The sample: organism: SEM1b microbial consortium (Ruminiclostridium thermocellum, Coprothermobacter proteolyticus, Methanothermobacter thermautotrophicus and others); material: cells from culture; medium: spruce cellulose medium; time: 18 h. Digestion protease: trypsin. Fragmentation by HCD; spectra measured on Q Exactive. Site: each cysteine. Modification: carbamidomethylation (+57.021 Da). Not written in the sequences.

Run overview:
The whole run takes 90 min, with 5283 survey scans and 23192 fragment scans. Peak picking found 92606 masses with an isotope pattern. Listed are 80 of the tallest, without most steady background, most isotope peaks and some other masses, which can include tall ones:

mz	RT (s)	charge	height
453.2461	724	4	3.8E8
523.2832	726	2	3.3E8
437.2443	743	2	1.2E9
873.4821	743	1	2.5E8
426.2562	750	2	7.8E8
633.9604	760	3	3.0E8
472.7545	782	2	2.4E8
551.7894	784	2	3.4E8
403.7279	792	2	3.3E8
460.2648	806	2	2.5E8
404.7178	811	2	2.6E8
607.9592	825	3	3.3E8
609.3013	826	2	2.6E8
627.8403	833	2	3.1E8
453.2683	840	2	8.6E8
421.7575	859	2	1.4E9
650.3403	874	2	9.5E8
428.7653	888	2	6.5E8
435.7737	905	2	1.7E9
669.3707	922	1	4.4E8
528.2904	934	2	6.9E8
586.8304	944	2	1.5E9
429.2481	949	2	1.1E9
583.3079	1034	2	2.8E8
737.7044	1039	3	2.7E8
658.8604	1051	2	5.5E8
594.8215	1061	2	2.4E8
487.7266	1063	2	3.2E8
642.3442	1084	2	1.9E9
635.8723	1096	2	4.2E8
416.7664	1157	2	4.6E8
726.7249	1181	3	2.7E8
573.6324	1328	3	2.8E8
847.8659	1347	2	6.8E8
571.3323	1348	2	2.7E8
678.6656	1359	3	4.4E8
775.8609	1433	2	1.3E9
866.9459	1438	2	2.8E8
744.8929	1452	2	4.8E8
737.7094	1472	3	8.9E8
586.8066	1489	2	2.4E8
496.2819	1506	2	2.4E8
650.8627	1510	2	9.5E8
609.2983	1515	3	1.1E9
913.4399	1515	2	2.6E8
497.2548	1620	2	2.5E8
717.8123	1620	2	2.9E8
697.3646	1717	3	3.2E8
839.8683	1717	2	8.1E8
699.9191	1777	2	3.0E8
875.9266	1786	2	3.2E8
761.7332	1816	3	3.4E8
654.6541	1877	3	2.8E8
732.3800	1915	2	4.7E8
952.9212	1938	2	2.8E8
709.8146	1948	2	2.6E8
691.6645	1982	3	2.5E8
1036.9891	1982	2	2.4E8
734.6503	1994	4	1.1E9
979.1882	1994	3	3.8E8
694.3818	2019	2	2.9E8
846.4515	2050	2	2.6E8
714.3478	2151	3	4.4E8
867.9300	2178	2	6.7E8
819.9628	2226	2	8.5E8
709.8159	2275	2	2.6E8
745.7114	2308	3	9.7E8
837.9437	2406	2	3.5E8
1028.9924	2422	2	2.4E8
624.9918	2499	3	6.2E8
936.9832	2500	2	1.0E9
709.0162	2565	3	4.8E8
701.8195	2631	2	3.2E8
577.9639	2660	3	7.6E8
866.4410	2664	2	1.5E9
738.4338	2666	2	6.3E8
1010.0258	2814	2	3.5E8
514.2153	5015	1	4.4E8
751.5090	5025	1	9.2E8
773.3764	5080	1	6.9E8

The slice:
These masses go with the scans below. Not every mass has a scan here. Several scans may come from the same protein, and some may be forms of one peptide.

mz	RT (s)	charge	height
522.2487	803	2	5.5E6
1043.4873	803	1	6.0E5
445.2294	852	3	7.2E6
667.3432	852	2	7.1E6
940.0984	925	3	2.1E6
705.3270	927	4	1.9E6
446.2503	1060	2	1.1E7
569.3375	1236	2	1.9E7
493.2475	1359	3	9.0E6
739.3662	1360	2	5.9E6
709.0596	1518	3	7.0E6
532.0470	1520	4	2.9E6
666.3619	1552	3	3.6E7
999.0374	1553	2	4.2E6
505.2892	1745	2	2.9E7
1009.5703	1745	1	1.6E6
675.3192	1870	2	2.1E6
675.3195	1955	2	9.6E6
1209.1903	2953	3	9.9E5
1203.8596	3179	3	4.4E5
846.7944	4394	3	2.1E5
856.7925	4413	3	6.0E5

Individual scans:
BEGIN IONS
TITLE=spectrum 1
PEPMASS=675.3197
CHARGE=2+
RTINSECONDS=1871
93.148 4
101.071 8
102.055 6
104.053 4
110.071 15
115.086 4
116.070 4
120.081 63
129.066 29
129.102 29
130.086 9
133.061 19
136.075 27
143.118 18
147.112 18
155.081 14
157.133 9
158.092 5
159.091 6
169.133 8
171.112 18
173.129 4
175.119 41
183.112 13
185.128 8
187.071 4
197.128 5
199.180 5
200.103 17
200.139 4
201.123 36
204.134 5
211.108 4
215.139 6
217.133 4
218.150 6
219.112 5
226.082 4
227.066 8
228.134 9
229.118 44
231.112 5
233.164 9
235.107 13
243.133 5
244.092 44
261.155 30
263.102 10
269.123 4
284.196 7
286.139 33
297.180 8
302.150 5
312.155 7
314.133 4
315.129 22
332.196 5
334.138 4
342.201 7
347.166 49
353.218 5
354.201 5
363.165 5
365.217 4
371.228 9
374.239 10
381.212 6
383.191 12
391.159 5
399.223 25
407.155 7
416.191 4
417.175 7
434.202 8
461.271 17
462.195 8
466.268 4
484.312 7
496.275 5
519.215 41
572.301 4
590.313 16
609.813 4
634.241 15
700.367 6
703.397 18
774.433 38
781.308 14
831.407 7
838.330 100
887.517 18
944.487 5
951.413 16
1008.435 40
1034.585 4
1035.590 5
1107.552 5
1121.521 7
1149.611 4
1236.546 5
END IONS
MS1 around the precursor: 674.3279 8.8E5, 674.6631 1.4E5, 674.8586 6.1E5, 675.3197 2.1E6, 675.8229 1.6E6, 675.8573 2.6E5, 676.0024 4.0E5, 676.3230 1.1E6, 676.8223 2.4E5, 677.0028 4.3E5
Peptide: LDLGLGFDGDGDR
Match confidence: 0.50
Next best: LDLGIGFDGDGDR, probability 0.50
The sequence fits with Ile and with Leu.
Source protein: Phosphomannomutase/phosphoglucomutase (PMM /PGM) (COPRO5265_0166, B5Y6Y9, Coprothermobacter proteolyticus)
Assignments for the first candidate:
mz,ion
120.081,imm(F)
158.092,y1-NH3
175.119,y1
201.123,a2
211.108,b2-H2O
228.134,int GLG
229.118,b2
284.196,int LGL
286.139,int DLG
342.201,b3
347.166,y3
371.228,a4
381.212,b4-H2O
391.159,y7^2
399.223,b4
462.195,y4
519.215,y5
634.241,y6
781.308,y7
838.330,y8
951.413,y9
1008.435,y10
1121.521,y11
1236.546,y12
Looks chimeric with: DQYLMYATFAK, charge 2, m/z 675.83; its peaks: y1 147.112, y2 218.150, b2 244.092, y3 365.217, b3 407.155, y4 466.268, y6 700.367, y7 831.407, y8 944.487, y9 1107.552

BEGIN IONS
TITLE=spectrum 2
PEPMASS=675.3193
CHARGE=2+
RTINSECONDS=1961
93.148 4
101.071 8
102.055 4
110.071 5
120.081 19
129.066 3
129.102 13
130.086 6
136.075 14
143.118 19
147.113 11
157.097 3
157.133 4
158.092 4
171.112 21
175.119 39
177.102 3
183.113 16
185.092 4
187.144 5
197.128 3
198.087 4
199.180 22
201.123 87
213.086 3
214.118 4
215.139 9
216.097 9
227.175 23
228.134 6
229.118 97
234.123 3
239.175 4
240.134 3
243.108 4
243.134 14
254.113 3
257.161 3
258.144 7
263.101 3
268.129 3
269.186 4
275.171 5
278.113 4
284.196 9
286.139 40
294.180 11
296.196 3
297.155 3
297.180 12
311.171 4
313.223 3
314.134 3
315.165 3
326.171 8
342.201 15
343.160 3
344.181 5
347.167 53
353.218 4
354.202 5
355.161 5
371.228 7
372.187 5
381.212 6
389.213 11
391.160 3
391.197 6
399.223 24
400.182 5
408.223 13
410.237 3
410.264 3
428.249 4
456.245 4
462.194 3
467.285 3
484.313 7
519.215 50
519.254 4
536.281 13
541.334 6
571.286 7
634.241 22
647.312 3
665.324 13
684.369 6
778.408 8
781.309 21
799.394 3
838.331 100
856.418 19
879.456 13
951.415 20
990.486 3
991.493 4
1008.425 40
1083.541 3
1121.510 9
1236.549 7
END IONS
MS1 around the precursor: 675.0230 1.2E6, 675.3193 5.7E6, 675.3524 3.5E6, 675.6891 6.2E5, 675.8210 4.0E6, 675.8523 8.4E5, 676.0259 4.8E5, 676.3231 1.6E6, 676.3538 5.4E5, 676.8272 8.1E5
Peptide: LDLGLGFDGDGDR
Match confidence: 0.50
Next best: LDLGIGFDGDGDR, probability 0.50
The sequence fits with Ile and with Leu.
Source protein: Phosphomannomutase/phosphoglucomutase (PMM /PGM) (COPRO5265_0166, B5Y6Y9, Coprothermobacter proteolyticus)
Assignments for the first candidate:
mz,ion
120.081,imm(F)
143.118,int LG-CO
158.092,y1-NH3
171.112,int LG
175.119,y1
201.123,a2
228.134,int GLG
229.118,b2
263.101,int FD
284.196,int LGL
286.139,int DLG
342.201,b3
347.167,y3
371.228,a4
381.212,b4-H2O
391.160,y7^2
399.223,b4
462.194,y4
519.215,y5
634.241,y6
781.309,y7
838.331,y8
951.415,y9
1121.510,y11
1236.549,y12
Looks chimeric with: DLIETIEFNQK, charge 2, m/z 675.35; its peaks: y1 147.113, y2 275.171, y3 389.213, y4 536.281, y5 665.324, y6 778.408, y7 879.456

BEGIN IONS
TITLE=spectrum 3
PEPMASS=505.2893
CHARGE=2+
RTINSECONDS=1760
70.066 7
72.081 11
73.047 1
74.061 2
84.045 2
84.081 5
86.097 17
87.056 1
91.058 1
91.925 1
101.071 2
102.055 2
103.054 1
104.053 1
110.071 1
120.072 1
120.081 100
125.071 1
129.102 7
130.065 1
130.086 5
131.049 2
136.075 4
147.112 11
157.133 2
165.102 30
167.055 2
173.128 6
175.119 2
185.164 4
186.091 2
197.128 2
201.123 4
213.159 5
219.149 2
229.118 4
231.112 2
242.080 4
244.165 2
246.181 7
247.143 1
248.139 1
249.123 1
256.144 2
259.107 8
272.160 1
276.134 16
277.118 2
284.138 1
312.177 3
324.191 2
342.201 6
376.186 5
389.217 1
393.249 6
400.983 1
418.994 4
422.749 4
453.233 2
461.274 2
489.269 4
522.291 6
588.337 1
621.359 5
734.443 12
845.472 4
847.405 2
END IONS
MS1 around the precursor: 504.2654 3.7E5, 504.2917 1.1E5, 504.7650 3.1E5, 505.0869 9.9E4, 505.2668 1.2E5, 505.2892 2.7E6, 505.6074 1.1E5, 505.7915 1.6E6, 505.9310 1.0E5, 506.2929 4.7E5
Peptide: FQLVEFVK
Match confidence: 0.99
Source protein: Phosphomannomutase/phosphoglucomutase (PMM /PGM) (COPRO5265_0166, B5Y6Y9, Coprothermobacter proteolyticus)
Assignments:
mz,ion
72.081,imm(V)
84.045,imm(E-H2O)
84.081,imm(K-NH3)
86.097,imm(L/I)
101.071,imm(Q)
102.055,imm(E)
120.081,imm(F)
129.102,y1-H2O
130.086,y1-NH3
147.112,y1
185.164,int LV-CO
201.123,int VE-CO
213.159,int LV
219.149,int FV-CO
229.118,int VE
246.181,y2
247.143,int FV
248.139,a2
249.123,int EF-CO
259.107,b2-NH3
276.134,b2
277.118,int EF
324.191,int LVE-H2O
342.201,int LVE
376.186,int VEF
389.217,b3
393.249,y3
422.749,y7-H2O^2
489.269,int LVEF
522.291,y4
621.359,y5
734.443,y6

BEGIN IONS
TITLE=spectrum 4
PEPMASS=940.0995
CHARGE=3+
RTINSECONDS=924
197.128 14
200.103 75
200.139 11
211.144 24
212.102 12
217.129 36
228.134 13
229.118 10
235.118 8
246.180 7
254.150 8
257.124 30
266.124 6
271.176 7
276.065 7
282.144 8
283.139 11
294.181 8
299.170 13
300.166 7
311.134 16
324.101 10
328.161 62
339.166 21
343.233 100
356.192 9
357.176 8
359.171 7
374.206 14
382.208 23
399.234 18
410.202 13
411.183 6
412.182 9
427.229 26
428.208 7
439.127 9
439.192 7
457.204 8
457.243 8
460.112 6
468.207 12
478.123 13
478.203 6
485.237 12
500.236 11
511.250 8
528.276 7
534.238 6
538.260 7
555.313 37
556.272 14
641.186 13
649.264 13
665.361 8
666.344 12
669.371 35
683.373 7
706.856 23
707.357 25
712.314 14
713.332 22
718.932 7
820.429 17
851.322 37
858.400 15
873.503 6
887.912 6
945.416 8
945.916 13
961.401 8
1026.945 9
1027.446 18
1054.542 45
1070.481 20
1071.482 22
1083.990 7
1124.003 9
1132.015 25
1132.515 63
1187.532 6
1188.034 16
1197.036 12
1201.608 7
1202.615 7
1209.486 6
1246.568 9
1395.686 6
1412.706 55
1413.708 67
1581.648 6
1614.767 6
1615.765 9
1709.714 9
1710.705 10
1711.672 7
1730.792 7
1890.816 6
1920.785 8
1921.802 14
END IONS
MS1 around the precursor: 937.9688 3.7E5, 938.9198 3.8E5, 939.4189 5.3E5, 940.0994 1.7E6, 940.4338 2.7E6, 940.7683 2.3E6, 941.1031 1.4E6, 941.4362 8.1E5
Peptide: AGAQVEPLYCDSDPNFPHHQPDPVK
Match confidence: 0.99
Source protein: Phosphomannomutase/phosphoglucomutase (PMM /PGM) (COPRO5265_0166, B5Y6Y9, Coprothermobacter proteolyticus)
Assignments:
mz,ion
197.128,int PV
200.103,b3
200.139,int QV-CO
211.144,int PL
212.102,int PN
228.134,int QV
229.118,int VE
235.118,int PH
246.180,y2
257.124,int GAQ
266.124,int HQ
276.065,int CD
299.170,int AQV
300.166,a4
311.134,b4-NH3
324.101,int YC
328.161,b4
339.166,int QVE-H2O
343.233,y3
356.192,int GAQV
357.176,int QVE
359.171,int PNF
374.206,int PLY
399.234,a5
410.202,b5-NH3
427.229,b5
439.127,int YCD
478.123,int CDSD
478.203,int HQPD
500.236,int PHHQ
528.276,a6
534.238,int PLYC
538.260,b6-H2O
555.313,y5
556.272,b6
649.264,int PLYCD
665.361,y6-H2O
666.344,y6-NH3
683.373,y6
706.856,y12^2
707.357,y12^2 13C
712.314,int PHHQPD
820.429,y7
945.416,y16^2
945.916,y16^2 13C
1026.945,y17^2
1027.446,y17^2 13C
1054.542,y9
1071.482,b10-H2O
1132.015,y19^2
1132.515,y19^2 13C
1187.532,y20-H2O^2
1188.034,y20-H2O^2 13C
1201.608,y10
1202.615,y10 13C
1395.686,y12-NH3
1412.706,y12
1413.708,y12 13C
1614.767,y14
1615.765,y14 13C

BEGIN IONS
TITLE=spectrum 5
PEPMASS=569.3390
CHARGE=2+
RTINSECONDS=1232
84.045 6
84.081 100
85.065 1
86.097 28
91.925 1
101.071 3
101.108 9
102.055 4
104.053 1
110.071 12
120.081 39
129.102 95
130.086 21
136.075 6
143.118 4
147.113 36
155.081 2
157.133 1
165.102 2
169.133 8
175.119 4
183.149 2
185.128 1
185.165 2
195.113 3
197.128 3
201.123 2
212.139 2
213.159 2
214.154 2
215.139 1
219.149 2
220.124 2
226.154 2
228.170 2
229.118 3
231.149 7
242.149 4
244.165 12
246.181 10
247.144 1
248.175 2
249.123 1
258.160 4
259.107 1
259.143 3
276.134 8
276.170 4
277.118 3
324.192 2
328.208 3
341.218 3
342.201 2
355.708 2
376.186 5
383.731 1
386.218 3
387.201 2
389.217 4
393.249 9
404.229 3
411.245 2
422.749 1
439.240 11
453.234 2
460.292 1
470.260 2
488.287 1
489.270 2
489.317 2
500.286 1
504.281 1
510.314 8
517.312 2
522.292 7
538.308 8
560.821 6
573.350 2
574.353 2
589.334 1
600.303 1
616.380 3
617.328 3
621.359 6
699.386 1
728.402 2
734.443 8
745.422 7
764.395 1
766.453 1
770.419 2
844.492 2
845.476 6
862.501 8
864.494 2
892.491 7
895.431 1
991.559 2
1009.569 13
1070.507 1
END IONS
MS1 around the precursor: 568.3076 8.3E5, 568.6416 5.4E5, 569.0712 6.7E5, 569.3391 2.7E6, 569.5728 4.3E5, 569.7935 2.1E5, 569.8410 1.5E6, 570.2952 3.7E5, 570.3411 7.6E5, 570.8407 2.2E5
Compared with scan 3, this peptide measures about 128.10 Da heavier. Shared peaks include scan 3's y1, y2, y3, y4, y5 and y6. Moved by the same mass: scan 3's b2 to 404.229 (b3 here), b3 to 517.312 (b4 here).
Peptide: KFQLVEFVK
Match confidence: 0.99
Source protein: Phosphomannomutase/phosphoglucomutase (PMM /PGM) (COPRO5265_0166, B5Y6Y9, Coprothermobacter proteolyticus)
Assignments:
mz,ion
84.045,imm(E-H2O)
84.081,imm(K-NH3)
86.097,imm(L/I)
101.071,imm(Q)
101.108,a1
102.055,imm(E)
120.081,imm(F)
129.102,y1-H2O
130.086,y1-NH3
147.113,y1
228.170,y2-H2O
246.181,y2
248.175,a2
258.160,b2-H2O
259.143,b2-NH3
276.170,b2
324.192,int LVE-H2O
341.218,int QLV
342.201,int LVE
376.186,int VEF
386.218,b3-H2O
387.201,b3-NH3
389.217,int FQL
393.249,y3
404.229,b3
422.749,y7-H2O^2
470.260,int QLVE
488.287,int FQLV
489.270,int LVEF
489.317,a4
500.286,b4-NH3
504.281,y4-H2O
517.312,b4
522.292,y4
560.821,prec-NH3^2
616.380,b5
621.359,y5
728.402,b6-NH3
734.443,y6
745.422,b6
844.492,y7-H2O
845.476,y7-NH3
862.501,y7
864.494,a7
892.491,b7
991.559,b8
1009.569,y8

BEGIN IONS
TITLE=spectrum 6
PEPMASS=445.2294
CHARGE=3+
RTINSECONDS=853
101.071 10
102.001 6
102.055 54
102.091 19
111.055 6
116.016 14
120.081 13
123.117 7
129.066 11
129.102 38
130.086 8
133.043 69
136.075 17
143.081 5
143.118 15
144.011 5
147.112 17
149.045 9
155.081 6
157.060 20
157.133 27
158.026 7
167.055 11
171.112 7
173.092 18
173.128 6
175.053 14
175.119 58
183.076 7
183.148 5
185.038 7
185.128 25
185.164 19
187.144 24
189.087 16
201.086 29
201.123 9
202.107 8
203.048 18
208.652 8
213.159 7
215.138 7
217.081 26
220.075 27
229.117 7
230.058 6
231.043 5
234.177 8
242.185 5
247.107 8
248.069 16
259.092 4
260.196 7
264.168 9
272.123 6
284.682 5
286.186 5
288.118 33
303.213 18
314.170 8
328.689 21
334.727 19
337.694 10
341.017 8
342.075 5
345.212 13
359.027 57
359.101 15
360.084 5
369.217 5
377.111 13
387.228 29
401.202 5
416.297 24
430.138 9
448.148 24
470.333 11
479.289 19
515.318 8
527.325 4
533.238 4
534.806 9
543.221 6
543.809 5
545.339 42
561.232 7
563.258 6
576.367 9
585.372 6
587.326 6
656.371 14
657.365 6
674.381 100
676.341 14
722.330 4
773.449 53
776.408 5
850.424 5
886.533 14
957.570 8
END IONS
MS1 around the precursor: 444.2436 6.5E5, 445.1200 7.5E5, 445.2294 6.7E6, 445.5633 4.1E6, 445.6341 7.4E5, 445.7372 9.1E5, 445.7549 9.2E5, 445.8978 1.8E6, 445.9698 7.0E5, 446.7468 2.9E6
Peptide: CSEALVEELKR
Match confidence: 0.99
Source protein: Phosphomannomutase/phosphoglucomutase (PMM /PGM) (COPRO5265_0166, B5Y6Y9, Coprothermobacter proteolyticus)
Assignments:
mz,ion
102.055,imm(E)
133.043,a1
157.133,int AL-CO
173.092,int EA-CO
175.119,y1
183.076,int EA-H2O
185.128,int AL
185.164,int LV-CO
189.087,int SE-CO
201.086,int EA
201.123,int VE-CO
208.652,y3^2
213.159,int LV
217.081,int SE
220.075,a2
229.117,int VE
230.058,b2-H2O
242.185,int LK
248.069,b2
259.092,int EE
264.168,y4-H2O^2
286.186,y2-NH3
288.118,int SEA
303.213,y2
314.170,int EAL
328.689,y5-H2O^2
337.694,y5^2
359.101,b3-H2O
377.111,b3
387.228,y6^2
401.202,int SEAL
416.297,y3
430.138,b4-H2O
448.148,b4
479.289,y8^2
527.325,y4-H2O
533.238,a5
534.806,y9-H2O^2
543.221,b5-H2O
543.809,y9^2
545.339,y4
561.232,b5
587.326,y10^2
656.371,y5-H2O
674.381,y5
773.449,y6
886.533,y7
957.570,y8

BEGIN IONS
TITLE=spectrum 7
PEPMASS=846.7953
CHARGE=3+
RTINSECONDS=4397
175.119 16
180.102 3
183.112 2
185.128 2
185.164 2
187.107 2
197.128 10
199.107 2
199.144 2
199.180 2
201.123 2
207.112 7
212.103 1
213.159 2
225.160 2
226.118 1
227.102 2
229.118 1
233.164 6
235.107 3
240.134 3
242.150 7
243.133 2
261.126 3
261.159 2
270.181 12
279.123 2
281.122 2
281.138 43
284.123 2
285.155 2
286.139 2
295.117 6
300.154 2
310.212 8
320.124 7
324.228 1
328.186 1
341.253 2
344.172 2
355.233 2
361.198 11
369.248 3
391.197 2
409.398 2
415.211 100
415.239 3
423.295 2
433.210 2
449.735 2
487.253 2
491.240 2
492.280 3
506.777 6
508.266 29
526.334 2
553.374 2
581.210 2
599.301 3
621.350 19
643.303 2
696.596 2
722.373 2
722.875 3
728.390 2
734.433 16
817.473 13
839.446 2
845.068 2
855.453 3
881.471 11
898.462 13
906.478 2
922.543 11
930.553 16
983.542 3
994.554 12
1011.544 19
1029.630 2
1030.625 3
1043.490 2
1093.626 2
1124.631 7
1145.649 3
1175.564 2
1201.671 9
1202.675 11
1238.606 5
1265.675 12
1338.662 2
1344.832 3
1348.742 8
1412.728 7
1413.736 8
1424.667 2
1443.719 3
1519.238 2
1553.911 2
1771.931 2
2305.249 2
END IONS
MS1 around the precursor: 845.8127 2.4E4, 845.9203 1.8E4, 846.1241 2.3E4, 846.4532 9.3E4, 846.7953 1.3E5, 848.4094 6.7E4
Peptide: LGVVDDKGNILFGDVLM[+15.9949]ILFWR isolated at M+2
Match confidence: 0.99
Source protein: Phosphomannomutase/phosphoglucomutase (PMM /PGM) (COPRO5265_0166, B5Y6Y9, Coprothermobacter proteolyticus)
Assignments:
mz,ion
175.119,y1
270.181,b3
285.155,int GNI
320.124,int FGD
328.186,int DVL
341.253,a4
344.172,y2-NH3
361.198,y2
369.248,b4
433.210,int LFGD
449.735,b9^2
491.240,y3-NH3
508.266,y3
599.301,b6
621.350,y4
722.373,b14^2
722.875,b14^2 13C
734.433,y5
817.473,y6-CH4SO
881.471,y6
898.462,b9
930.553,y7-CH4SO
994.554,y7
1011.544,b10
1029.630,y8-CH4SO
1030.625,y8-CH4SO 13C
1093.626,y8
1124.631,b11
1201.671,y10-CH4SO
1202.675,y10-CH4SO 13C
1265.675,y10
1348.742,y11-CH4SO
1412.728,y11
1413.736,y11 13C

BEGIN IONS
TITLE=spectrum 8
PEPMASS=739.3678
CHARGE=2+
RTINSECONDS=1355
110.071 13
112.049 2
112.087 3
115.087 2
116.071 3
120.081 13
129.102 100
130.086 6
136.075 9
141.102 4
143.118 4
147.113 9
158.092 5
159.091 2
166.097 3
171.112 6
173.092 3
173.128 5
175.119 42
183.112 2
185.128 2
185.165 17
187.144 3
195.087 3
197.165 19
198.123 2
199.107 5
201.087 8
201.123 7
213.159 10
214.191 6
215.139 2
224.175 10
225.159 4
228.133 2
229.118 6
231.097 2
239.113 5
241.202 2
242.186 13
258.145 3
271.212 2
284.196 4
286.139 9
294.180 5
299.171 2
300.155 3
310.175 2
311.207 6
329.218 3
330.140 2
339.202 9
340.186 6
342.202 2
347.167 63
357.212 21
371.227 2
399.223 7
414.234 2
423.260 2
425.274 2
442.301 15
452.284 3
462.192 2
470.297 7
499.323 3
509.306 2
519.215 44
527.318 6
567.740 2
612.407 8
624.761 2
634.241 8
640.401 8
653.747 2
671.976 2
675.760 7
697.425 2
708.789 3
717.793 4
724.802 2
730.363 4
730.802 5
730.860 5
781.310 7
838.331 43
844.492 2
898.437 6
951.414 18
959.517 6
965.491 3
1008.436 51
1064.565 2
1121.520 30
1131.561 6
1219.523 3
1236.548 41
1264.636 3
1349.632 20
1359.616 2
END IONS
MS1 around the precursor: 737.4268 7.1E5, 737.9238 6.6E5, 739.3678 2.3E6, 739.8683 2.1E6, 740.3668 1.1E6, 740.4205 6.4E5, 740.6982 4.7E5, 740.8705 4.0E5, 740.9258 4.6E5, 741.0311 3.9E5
Peptide: KLDLGLGFDGDGDR
Match confidence: 0.50
Next best: KLDLGIGFDGDGDR, probability 0.50
The sequence fits with Ile and with Leu.
Source protein: Phosphomannomutase/phosphoglucomutase (PMM /PGM) (COPRO5265_0166, B5Y6Y9, Coprothermobacter proteolyticus)
Assignments for the first candidate:
mz,ion
112.087,imm(R-NH3)
120.081,imm(F)
143.118,int LG-CO
158.092,y1-NH3
171.112,int LG
175.119,y1
201.123,int LD-CO
214.191,a2
224.175,b2-H2O
225.159,b2-NH3
228.133,int GLG
229.118,int LD
242.186,b2
284.196,int LGL
286.139,int DLG
329.218,a3
330.140,y3-NH3
339.202,b3-H2O
340.186,b3-NH3
342.202,int LDL
347.167,y3
357.212,b3
399.223,int LDLG
414.234,b8-NH3^2
442.301,a4
452.284,b4-H2O
462.192,y4
470.297,b4
499.323,a5
509.306,b5-H2O
519.215,y5
527.318,b5
612.407,a6
634.241,y6
640.401,b6
697.425,b7
730.363,prec-H2O^2
730.860,prec-NH3^2
781.310,y7
838.331,y8
844.492,b8
951.414,y9
959.517,b9
1008.436,y10
1121.520,y11
1131.561,b11
1219.523,y12-NH3
1236.548,y12
1349.632,y13

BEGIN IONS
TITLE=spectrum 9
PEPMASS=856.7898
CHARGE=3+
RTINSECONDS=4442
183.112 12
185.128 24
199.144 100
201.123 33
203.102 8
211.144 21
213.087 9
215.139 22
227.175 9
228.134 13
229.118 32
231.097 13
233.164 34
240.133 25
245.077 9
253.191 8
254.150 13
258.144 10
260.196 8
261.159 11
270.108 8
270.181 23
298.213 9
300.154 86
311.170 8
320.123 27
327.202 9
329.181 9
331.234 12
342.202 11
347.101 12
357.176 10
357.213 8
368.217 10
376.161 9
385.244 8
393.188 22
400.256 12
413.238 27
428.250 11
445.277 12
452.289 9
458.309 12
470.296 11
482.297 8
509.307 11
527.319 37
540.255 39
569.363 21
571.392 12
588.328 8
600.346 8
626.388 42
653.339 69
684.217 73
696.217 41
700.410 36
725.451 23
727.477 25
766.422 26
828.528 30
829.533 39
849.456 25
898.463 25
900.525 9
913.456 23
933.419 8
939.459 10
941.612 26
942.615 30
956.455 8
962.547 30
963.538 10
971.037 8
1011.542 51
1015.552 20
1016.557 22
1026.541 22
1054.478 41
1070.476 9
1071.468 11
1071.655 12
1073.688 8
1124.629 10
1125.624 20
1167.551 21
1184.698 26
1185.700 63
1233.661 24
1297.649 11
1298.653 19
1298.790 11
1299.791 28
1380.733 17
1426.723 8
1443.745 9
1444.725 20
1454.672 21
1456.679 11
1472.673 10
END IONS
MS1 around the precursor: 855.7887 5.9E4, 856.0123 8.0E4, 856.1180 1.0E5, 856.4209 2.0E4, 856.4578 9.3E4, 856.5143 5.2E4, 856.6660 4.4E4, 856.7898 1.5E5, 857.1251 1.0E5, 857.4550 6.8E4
Peptide: LGVVDDKGNILFGDVLM[+15.9949]ILFW[+31.9898]R
Match confidence: 0.90
Source protein: Phosphomannomutase/phosphoglucomutase (PMM /PGM) (COPRO5265_0166, B5Y6Y9, Coprothermobacter proteolyticus)
Assignments:
mz,ion
270.181,b3
376.161,y2-NH3
393.188,y2
540.255,y3
653.339,y4
766.422,y5
849.456,y6-CH4SO
898.463,b9
913.456,y6
962.547,y7-CH4SO
1011.542,b10
1026.541,y7
1124.629,b11
1233.661,y10-CH4SO
1297.649,y10
1380.733,y11-CH4SO
1426.723,b14-NH3
1443.745,b14
1444.725,y11

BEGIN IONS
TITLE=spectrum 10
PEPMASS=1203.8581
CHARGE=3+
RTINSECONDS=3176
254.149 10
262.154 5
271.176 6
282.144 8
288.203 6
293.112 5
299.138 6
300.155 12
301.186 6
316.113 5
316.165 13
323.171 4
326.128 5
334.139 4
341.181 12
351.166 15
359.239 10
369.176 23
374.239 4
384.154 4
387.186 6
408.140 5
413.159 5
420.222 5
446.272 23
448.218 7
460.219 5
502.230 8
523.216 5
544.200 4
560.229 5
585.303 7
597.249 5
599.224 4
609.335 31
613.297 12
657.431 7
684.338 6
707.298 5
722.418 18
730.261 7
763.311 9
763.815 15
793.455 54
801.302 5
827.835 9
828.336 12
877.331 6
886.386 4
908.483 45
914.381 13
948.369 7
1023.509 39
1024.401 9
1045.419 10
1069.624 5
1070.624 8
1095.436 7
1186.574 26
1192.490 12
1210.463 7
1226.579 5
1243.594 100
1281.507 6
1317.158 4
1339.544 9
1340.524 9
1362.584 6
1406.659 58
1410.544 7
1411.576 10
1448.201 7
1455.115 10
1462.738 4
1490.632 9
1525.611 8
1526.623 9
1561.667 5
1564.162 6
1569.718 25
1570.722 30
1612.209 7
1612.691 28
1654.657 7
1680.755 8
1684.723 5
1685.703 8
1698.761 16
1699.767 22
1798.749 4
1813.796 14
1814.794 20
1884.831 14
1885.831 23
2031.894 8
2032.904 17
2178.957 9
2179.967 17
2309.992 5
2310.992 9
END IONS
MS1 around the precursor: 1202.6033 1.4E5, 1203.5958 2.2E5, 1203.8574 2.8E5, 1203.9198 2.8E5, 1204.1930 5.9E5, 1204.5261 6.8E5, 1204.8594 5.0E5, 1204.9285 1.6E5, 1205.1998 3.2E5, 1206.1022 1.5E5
Peptide: ELGSPFAGEMSGHMFFADEYYGYDDALYSALR
Match confidence: 0.99
Source protein: Phosphomannomutase/phosphoglucomutase (PMM /PGM) (COPRO5265_0166, B5Y6Y9, Coprothermobacter proteolyticus)
Assignments:
mz,ion
271.176,y2-NH3
282.144,b3-H2O
288.203,y2
293.112,int EY
300.155,b3
316.113,int ADE
316.165,int PFA
326.128,int GHM
334.139,int FAD
359.239,y3
369.176,b4-H2O
384.154,int YYG
387.186,b4
408.140,int DEY
413.159,int MSGH
446.272,y4
502.230,int PFAGE
609.335,y5
613.297,b6-H2O
684.338,b7-H2O
707.298,b14-H2O^2
722.418,y6
793.455,y7
908.483,y8
1023.509,y9
1186.574,y10
1243.594,y11
1406.659,y12
1569.718,y13
1570.722,y13 13C
1680.755,y14-H2O
1698.761,y14
1699.767,y14 13C
1813.796,y15
1814.794,y15 13C
1884.831,y16
1885.831,y16 13C
2031.894,y17
2032.904,y17 13C
2178.957,y18
2179.967,y18 13C
2309.992,y19
2310.992,y19 13C

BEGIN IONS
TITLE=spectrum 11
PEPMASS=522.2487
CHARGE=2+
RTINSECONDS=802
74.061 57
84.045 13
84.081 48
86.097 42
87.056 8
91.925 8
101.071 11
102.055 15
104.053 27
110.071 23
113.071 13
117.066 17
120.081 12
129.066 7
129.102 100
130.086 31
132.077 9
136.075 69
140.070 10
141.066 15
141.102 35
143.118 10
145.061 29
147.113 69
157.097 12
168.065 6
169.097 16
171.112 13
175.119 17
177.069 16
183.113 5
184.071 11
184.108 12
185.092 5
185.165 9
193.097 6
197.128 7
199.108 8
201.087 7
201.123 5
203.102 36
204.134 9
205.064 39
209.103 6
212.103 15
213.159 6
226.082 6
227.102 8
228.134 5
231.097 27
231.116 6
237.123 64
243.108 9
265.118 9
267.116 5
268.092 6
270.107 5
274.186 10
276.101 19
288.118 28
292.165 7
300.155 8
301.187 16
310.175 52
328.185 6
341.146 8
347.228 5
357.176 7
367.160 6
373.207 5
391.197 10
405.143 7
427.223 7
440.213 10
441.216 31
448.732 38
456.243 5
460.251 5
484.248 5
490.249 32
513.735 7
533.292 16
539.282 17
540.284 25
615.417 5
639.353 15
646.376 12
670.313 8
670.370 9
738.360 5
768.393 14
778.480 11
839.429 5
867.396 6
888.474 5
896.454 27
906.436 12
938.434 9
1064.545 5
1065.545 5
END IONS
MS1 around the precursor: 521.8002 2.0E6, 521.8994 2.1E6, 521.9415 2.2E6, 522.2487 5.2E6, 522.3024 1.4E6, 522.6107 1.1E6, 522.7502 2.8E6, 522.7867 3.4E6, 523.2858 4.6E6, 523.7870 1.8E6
Peptide: M[+15.9949]GAEVVMYK
Match confidence: 0.99
Source protein: Phosphomannomutase/phosphoglucomutase (PMM /PGM) (COPRO5265_0166, B5Y6Y9, Coprothermobacter proteolyticus)
Assignments:
mz,ion
84.045,imm(E-H2O)
84.081,imm(K-NH3)
102.055,imm(E)
104.053,imm(M)
129.102,y1-H2O
130.086,y1-NH3
136.075,imm(Y)
141.066,b2-CH4SO
147.113,y1
177.069,a2
205.064,b2
212.103,b3-CH4SO
276.101,b3
292.165,y2-H2O
300.155,int AEV
310.175,y2
328.185,int EVV
341.146,b4-CH4SO
357.176,int GAEV
405.143,b4
440.213,y8-NH3^2
441.216,y3
448.732,y8^2
490.249,prec-CH4SO^2
513.735,prec-NH3^2
539.282,b6-CH4SO
540.284,y4
639.353,y5
768.393,y6
839.429,y7
896.454,y8
Looks chimeric with: GVNQLADTVK, charge 2, m/z 522.79; its peaks: b2 157.097, y3 347.228, y5 533.292, y6 646.376, y8 888.474

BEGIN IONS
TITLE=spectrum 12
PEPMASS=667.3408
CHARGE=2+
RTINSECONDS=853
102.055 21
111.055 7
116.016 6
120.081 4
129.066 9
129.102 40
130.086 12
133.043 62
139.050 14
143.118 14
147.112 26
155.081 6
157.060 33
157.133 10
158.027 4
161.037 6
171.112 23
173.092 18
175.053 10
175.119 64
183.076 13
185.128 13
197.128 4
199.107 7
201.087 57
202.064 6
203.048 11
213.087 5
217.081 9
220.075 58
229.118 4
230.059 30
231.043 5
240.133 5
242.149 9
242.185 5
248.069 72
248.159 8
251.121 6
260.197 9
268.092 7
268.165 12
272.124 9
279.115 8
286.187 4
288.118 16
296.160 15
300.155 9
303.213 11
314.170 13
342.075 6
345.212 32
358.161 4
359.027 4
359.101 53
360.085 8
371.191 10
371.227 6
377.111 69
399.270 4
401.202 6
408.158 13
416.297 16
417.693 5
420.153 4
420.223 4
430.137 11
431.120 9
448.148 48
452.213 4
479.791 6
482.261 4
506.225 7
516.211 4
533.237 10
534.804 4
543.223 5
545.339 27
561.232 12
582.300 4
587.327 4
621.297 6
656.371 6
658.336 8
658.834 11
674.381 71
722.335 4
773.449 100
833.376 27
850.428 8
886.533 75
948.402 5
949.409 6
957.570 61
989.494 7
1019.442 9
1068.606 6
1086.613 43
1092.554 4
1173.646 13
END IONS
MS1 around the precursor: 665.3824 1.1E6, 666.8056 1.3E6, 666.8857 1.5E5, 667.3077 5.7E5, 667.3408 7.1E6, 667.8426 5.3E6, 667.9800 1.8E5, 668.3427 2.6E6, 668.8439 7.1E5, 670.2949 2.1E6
Same neutral mass as scan 6, at another charge and at about the same time. Shared peaks include that scan's y2, y3, y4, y5, y6, y7, y8 and y10^2.
Peptide: CSEALVEELKR
Match confidence: 0.99
Source protein: Phosphomannomutase/phosphoglucomutase (PMM /PGM) (COPRO5265_0166, B5Y6Y9, Coprothermobacter proteolyticus)
Assignments:
mz,ion
102.055,imm(E)
133.043,a1
157.133,int AL-CO
173.092,int EA-CO
175.119,y1
183.076,int EA-H2O
185.128,int AL
201.087,int EA
217.081,int SE
220.075,a2
229.118,int VE
230.059,b2-H2O
242.185,int LK
248.069,b2
286.187,y2-NH3
288.118,int SEA
296.160,int EAL-H2O
303.213,y2
314.170,int EAL
358.161,int VEE
359.101,b3-H2O
371.227,int ELK
377.111,b3
399.270,y3-NH3
401.202,int SEAL
416.297,y3
420.153,a4
430.137,b4-H2O
448.148,b4
533.237,a5
534.804,y9-H2O^2
543.223,b5-H2O
545.339,y4
561.232,b5
587.327,y10^2
656.371,y5-H2O
658.336,prec-H2O^2
658.834,prec-NH3^2
674.381,y5
773.449,y6
886.533,y7
957.570,y8
1068.606,y9-H2O
1086.613,y9
1173.646,y10

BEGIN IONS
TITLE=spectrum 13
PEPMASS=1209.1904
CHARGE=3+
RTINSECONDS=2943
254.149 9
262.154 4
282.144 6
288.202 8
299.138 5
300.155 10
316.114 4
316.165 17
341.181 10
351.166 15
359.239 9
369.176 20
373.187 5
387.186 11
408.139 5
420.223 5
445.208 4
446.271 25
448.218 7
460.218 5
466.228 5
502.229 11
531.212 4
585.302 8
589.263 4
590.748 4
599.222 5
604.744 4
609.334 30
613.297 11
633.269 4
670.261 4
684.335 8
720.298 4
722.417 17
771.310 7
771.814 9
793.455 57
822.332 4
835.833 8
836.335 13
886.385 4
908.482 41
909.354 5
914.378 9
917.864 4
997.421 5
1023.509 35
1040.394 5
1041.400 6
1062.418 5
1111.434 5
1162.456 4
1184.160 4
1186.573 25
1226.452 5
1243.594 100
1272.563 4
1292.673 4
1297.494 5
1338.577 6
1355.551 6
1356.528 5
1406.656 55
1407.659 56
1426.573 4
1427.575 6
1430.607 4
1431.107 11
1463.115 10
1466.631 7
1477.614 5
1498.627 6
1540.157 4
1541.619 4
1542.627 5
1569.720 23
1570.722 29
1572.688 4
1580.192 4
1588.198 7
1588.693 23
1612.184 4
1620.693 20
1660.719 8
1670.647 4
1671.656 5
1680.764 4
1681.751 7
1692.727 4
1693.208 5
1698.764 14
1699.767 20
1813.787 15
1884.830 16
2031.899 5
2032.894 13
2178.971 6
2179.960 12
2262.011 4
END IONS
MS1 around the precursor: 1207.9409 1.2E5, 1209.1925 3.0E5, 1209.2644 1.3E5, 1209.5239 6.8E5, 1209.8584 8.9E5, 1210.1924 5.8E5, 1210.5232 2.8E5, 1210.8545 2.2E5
Against scan 10, the neutral mass is about 16.00 Da heavier. Shared peaks include that scan's y11, y12, y13, y14, y15, y16, y17 and y18.
Peptide: ELGSPFAGEM[+15.9949]SGHMFFADEYYGYDDALYSALR
Match confidence: 0.70
Next best: ELGSPFAGEMSGHM[+15.9949]FFADEYYGYDDALYSALR, probability 0.30
Positional isomers that this scan does not fully resolve.
Source protein: Phosphomannomutase/phosphoglucomutase (PMM /PGM) (COPRO5265_0166, B5Y6Y9, Coprothermobacter proteolyticus)
Assignments for the first candidate:
mz,ion
282.144,b3-H2O
288.202,y2
300.155,b3
316.114,int ADE
316.165,int PFA
359.239,y3
369.176,b4-H2O
373.187,int PFAG
387.186,b4
408.139,int DEY
446.271,y4
466.228,b5-H2O
502.229,int PFAGE
609.334,y5
613.297,b6-H2O
684.335,b7-H2O
722.417,y6
793.455,y7
908.482,y8
1023.509,y9
1186.573,y10
1243.594,y11
1406.656,y12
1407.659,y12 13C
1569.720,y13
1570.722,y13 13C
1680.764,y14-H2O
1698.764,y14
1699.767,y14 13C
1813.787,y15
1884.830,y16
2031.899,y17
2178.971,y18
2179.960,y18 13C

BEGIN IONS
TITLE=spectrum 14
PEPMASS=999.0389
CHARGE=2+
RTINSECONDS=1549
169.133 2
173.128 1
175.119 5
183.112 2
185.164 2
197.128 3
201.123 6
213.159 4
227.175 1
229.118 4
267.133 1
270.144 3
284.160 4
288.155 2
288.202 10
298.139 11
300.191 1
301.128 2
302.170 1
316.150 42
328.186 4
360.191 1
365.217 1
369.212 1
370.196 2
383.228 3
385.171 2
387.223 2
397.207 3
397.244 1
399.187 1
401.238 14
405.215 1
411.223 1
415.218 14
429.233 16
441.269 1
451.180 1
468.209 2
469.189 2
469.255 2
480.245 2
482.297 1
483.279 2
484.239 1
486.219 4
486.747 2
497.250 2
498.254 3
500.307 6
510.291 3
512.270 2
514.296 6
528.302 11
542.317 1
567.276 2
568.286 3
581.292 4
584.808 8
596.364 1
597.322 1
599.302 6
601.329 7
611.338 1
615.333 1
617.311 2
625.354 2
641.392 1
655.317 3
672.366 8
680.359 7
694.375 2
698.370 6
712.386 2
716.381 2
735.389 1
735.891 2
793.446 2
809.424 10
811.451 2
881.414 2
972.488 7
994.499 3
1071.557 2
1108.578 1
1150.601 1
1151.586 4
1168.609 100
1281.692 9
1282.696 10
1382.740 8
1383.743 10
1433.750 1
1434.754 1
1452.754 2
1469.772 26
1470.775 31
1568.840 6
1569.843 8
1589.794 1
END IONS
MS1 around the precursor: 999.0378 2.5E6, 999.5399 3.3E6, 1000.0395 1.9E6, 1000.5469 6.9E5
Peptide: LSDLVSTIPVYHASPEIR
Match confidence: 0.99
Source protein: Phosphomannomutase/phosphoglucomutase (PMM /PGM) (COPRO5265_0166, B5Y6Y9, Coprothermobacter proteolyticus)
Assignments:
mz,ion
169.133,int PV-CO
173.128,a2
175.119,y1
183.112,b2-H2O
185.164,int LV-CO
197.128,int PV
201.123,b2
213.159,int LV
229.118,int DL
284.160,int STI-H2O
288.155,a3
288.202,y2
298.139,b3-H2O
300.191,int LVS
301.128,int YH
302.170,int STI
316.150,b3
328.186,int DLV
360.191,int PVY
385.171,int ASPE
401.238,a4
411.223,b4-H2O
415.218,int SDLV
429.233,b4
497.250,int PVYH
500.307,a5
510.291,b5-H2O
514.296,y4
528.302,b5
568.286,int PVYHA
584.808,y10^2
597.322,b6-H2O
601.329,y5
615.333,b6
655.317,int PVYHAS
672.366,y6
698.370,b7-H2O
716.381,b7
735.389,y13^2
735.891,y13^2 13C
809.424,y7
811.451,b8-H2O
972.488,y8
1071.557,y9
1150.601,y10-H2O
1151.586,y10-NH3
1168.609,y10
1281.692,y11
1282.696,y11 13C
1382.740,y12
1383.743,y12 13C
1452.754,y13-NH3
1469.772,y13
1470.775,y13 13C
1568.840,y14
1569.843,y14 13C

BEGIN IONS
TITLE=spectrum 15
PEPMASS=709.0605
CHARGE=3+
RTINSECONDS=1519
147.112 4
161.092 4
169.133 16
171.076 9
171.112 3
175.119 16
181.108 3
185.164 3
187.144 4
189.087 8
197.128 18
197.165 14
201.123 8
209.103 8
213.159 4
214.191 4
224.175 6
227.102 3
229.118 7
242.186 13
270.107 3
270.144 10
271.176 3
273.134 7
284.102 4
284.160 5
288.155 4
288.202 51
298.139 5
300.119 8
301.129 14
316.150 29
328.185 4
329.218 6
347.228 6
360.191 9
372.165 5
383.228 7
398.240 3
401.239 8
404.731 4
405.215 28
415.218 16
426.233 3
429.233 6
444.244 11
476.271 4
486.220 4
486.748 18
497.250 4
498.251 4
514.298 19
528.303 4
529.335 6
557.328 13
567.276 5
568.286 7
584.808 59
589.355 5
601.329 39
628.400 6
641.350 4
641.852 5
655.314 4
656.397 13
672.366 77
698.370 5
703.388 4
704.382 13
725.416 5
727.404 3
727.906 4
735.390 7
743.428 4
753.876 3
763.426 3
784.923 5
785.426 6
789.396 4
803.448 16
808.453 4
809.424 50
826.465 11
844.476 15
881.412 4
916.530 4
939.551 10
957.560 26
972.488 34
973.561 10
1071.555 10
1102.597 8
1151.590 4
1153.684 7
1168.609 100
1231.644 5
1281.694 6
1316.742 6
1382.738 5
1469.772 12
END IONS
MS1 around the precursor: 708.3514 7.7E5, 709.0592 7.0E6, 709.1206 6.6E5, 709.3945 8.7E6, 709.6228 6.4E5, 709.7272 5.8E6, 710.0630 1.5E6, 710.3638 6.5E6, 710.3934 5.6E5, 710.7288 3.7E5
Compared with scan 14, the neutral mass is about 128.10 Da heavier. Shared peaks include scan 14's y8, y9, y10, y10^2, y11, y12, y13 and y13^2. Shifted by that mass: that scan's b2 to 329.218 (b3 here), b3 to 444.244 (b4 here), b4 to 557.328 (b5 here), b5 to 656.397 (b6 here), b6 to 743.428 (b7 here).
Peptide: KLSDLVSTIPVYHASPEIR
Match confidence: 0.99
Source protein: Phosphomannomutase/phosphoglucomutase (PMM /PGM) (COPRO5265_0166, B5Y6Y9, Coprothermobacter proteolyticus)
Assignments:
mz,ion
161.092,int ST-CO
169.133,int PV-CO
171.076,int ST-H2O
175.119,y1
181.108,int HA-CO
185.164,int LV-CO
189.087,int ST
197.128,int PV
201.123,int LS
209.103,int HA
213.159,int LV
214.191,a2
224.175,b2-H2O
227.102,int PE
229.118,int DL
242.186,b2
270.144,int VST-H2O
271.176,y2-NH3
273.134,int YH-CO
288.155,int VST
288.202,y2
298.139,int LSD-H2O
301.129,int YH
316.150,int LSD
328.185,int DLV
329.218,b3
360.191,int PVY
372.165,int YHA
401.239,int LVST
405.215,y7^2
415.218,int SDLV
426.233,b4-H2O
429.233,int LSDL
444.244,b4
486.748,y8^2
497.250,int PVYH
514.298,y4
529.335,a5
557.328,b5
568.286,int PVYHA
584.808,y10^2
601.329,y5
628.400,a6
641.350,y11^2
641.852,y11^2 13C
655.314,int PVYHAS
656.397,b6
672.366,y6
703.388,prec-NH3^3
725.416,b7-H2O
727.404,b13^2
727.906,b13^2 13C
735.390,y13^2
743.428,b7
784.923,y14^2
785.426,y14^2 13C
809.424,y7
826.465,b8-H2O
844.476,b8
939.551,b9-H2O
957.560,b9
972.488,y8
1071.555,y9
1151.590,y10-NH3
1153.684,b11
1168.609,y10
1281.694,y11
1316.742,b12
1382.738,y12
1469.772,y13

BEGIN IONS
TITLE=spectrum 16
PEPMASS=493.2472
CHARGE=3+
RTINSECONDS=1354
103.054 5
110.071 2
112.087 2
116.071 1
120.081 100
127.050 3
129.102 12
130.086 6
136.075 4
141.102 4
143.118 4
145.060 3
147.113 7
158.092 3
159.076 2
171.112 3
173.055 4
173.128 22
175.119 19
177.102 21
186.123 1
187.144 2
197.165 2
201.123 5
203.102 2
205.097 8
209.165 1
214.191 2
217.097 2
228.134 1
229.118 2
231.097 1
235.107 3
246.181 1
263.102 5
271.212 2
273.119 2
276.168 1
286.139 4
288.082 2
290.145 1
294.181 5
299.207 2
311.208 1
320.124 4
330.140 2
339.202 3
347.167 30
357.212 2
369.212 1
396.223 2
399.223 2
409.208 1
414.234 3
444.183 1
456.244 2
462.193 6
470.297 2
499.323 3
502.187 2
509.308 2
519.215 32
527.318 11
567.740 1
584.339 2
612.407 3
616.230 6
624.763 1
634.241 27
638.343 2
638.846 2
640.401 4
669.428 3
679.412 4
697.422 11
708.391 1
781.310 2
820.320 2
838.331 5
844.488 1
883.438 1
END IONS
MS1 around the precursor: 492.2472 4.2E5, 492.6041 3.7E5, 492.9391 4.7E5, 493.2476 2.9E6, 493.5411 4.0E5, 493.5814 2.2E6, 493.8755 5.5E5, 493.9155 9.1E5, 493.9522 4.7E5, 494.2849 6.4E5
Peptide: KLDLGLGFDGDGDR
Match confidence: 0.50
Next best: KLDLGIGFDGDGDR, probability 0.50
The sequence fits with Ile and with Leu.
Source protein: Phosphomannomutase/phosphoglucomutase (PMM /PGM) (COPRO5265_0166, B5Y6Y9, Coprothermobacter proteolyticus)
Assignments for the first candidate:
mz,ion
112.087,imm(R-NH3)
120.081,imm(F)
143.118,int LG-CO
145.060,int DG-CO
158.092,y1-NH3
171.112,int LG
173.055,int DG
175.119,y1
177.102,int GF-CO
201.123,int LD-CO
205.097,int GF
214.191,a2
228.134,int GLG
229.118,int LD
235.107,int FD-CO
263.102,int FD
273.119,y2-NH3
286.139,int DLG
288.082,int DGD
290.145,y2
320.124,int GFD
330.140,y3-NH3
339.202,b3-H2O
347.167,y3
357.212,b3
399.223,int LDLG
414.234,b8-NH3^2
444.183,y4-H2O
462.193,y4
470.297,b4
499.323,a5
502.187,y5-NH3
509.308,b5-H2O
519.215,y5
527.318,b5
612.407,a6
616.230,y6-H2O
634.241,y6
640.401,b6
669.428,a7
679.412,b7-H2O
697.422,b7
781.310,y7
820.320,y8-H2O
838.331,y8
844.488,b8

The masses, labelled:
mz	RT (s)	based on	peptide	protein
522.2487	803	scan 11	M[+15.9949]GAEVVMYK	Phosphomannomutase/phosphoglucomutase (PMM /PGM) (B5Y6Y9)
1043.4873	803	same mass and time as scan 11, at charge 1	M[+15.9949]GAEVVMYK	Phosphomannomutase/phosphoglucomutase (PMM /PGM) (B5Y6Y9)
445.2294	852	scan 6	CSEALVEELKR	Phosphomannomutase/phosphoglucomutase (PMM /PGM) (B5Y6Y9)
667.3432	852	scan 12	CSEALVEELKR	Phosphomannomutase/phosphoglucomutase (PMM /PGM) (B5Y6Y9)
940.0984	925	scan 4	AGAQVEPLYCDSDPNFPHHQPDPVK	Phosphomannomutase/phosphoglucomutase (PMM /PGM) (B5Y6Y9)
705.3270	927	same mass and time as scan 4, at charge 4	AGAQVEPLYCDSDPNFPHHQPDPVK	Phosphomannomutase/phosphoglucomutase (PMM /PGM) (B5Y6Y9)
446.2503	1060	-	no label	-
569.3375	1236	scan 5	KFQLVEFVK	Phosphomannomutase/phosphoglucomutase (PMM /PGM) (B5Y6Y9)
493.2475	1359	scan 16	KLDLGLGFDGDGDR (I or L uncertain)	Phosphomannomutase/phosphoglucomutase (PMM /PGM) (B5Y6Y9)
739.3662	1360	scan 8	KLDLGLGFDGDGDR (I or L uncertain)	Phosphomannomutase/phosphoglucomutase (PMM /PGM) (B5Y6Y9)
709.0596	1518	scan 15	KLSDLVSTIPVYHASPEIR	Phosphomannomutase/phosphoglucomutase (PMM /PGM) (B5Y6Y9)
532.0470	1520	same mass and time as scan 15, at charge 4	KLSDLVSTIPVYHASPEIR	Phosphomannomutase/phosphoglucomutase (PMM /PGM) (B5Y6Y9)
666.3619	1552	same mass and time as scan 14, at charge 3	LSDLVSTIPVYHASPEIR	Phosphomannomutase/phosphoglucomutase (PMM /PGM) (B5Y6Y9)
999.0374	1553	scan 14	LSDLVSTIPVYHASPEIR	Phosphomannomutase/phosphoglucomutase (PMM /PGM) (B5Y6Y9)
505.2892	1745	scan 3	FQLVEFVK	Phosphomannomutase/phosphoglucomutase (PMM /PGM) (B5Y6Y9)
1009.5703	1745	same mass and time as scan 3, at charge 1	FQLVEFVK	Phosphomannomutase/phosphoglucomutase (PMM /PGM) (B5Y6Y9)
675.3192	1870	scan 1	LDLGLGFDGDGDR (I or L uncertain)	Phosphomannomutase/phosphoglucomutase (PMM /PGM) (B5Y6Y9)
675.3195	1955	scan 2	LDLGLGFDGDGDR (I or L uncertain)	Phosphomannomutase/phosphoglucomutase (PMM /PGM) (B5Y6Y9)
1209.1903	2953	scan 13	ELGSPFAGEM[+15.9949]SGHMFFADEYYGYDDALYSALR (site uncertain)	Phosphomannomutase/phosphoglucomutase (PMM /PGM) (B5Y6Y9)
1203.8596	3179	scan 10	ELGSPFAGEMSGHMFFADEYYGYDDALYSALR	Phosphomannomutase/phosphoglucomutase (PMM /PGM) (B5Y6Y9)
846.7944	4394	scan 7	LGVVDDKGNILFGDVLM[+15.9949]ILFWR isolated at M+2	Phosphomannomutase/phosphoglucomutase (PMM /PGM) (B5Y6Y9)
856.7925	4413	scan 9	LGVVDDKGNILFGDVLM[+15.9949]ILFW[+31.9898]R	Phosphomannomutase/phosphoglucomutase (PMM /PGM) (B5Y6Y9)

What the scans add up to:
- Scans 1, 2, 3, 4, 5, 6, 7, 8, 9, 10, 11, 12, 13, 14, 15 and 16: 11 peptides of Phosphomannomutase/phosphoglucomutase (PMM /PGM) (COPRO5265_0166, B5Y6Y9, Coprothermobacter proteolyticus). These scans cover residues 189-213, 228-263, 282-301, 313-344, 355-373 and 381-389 of its 458 residues.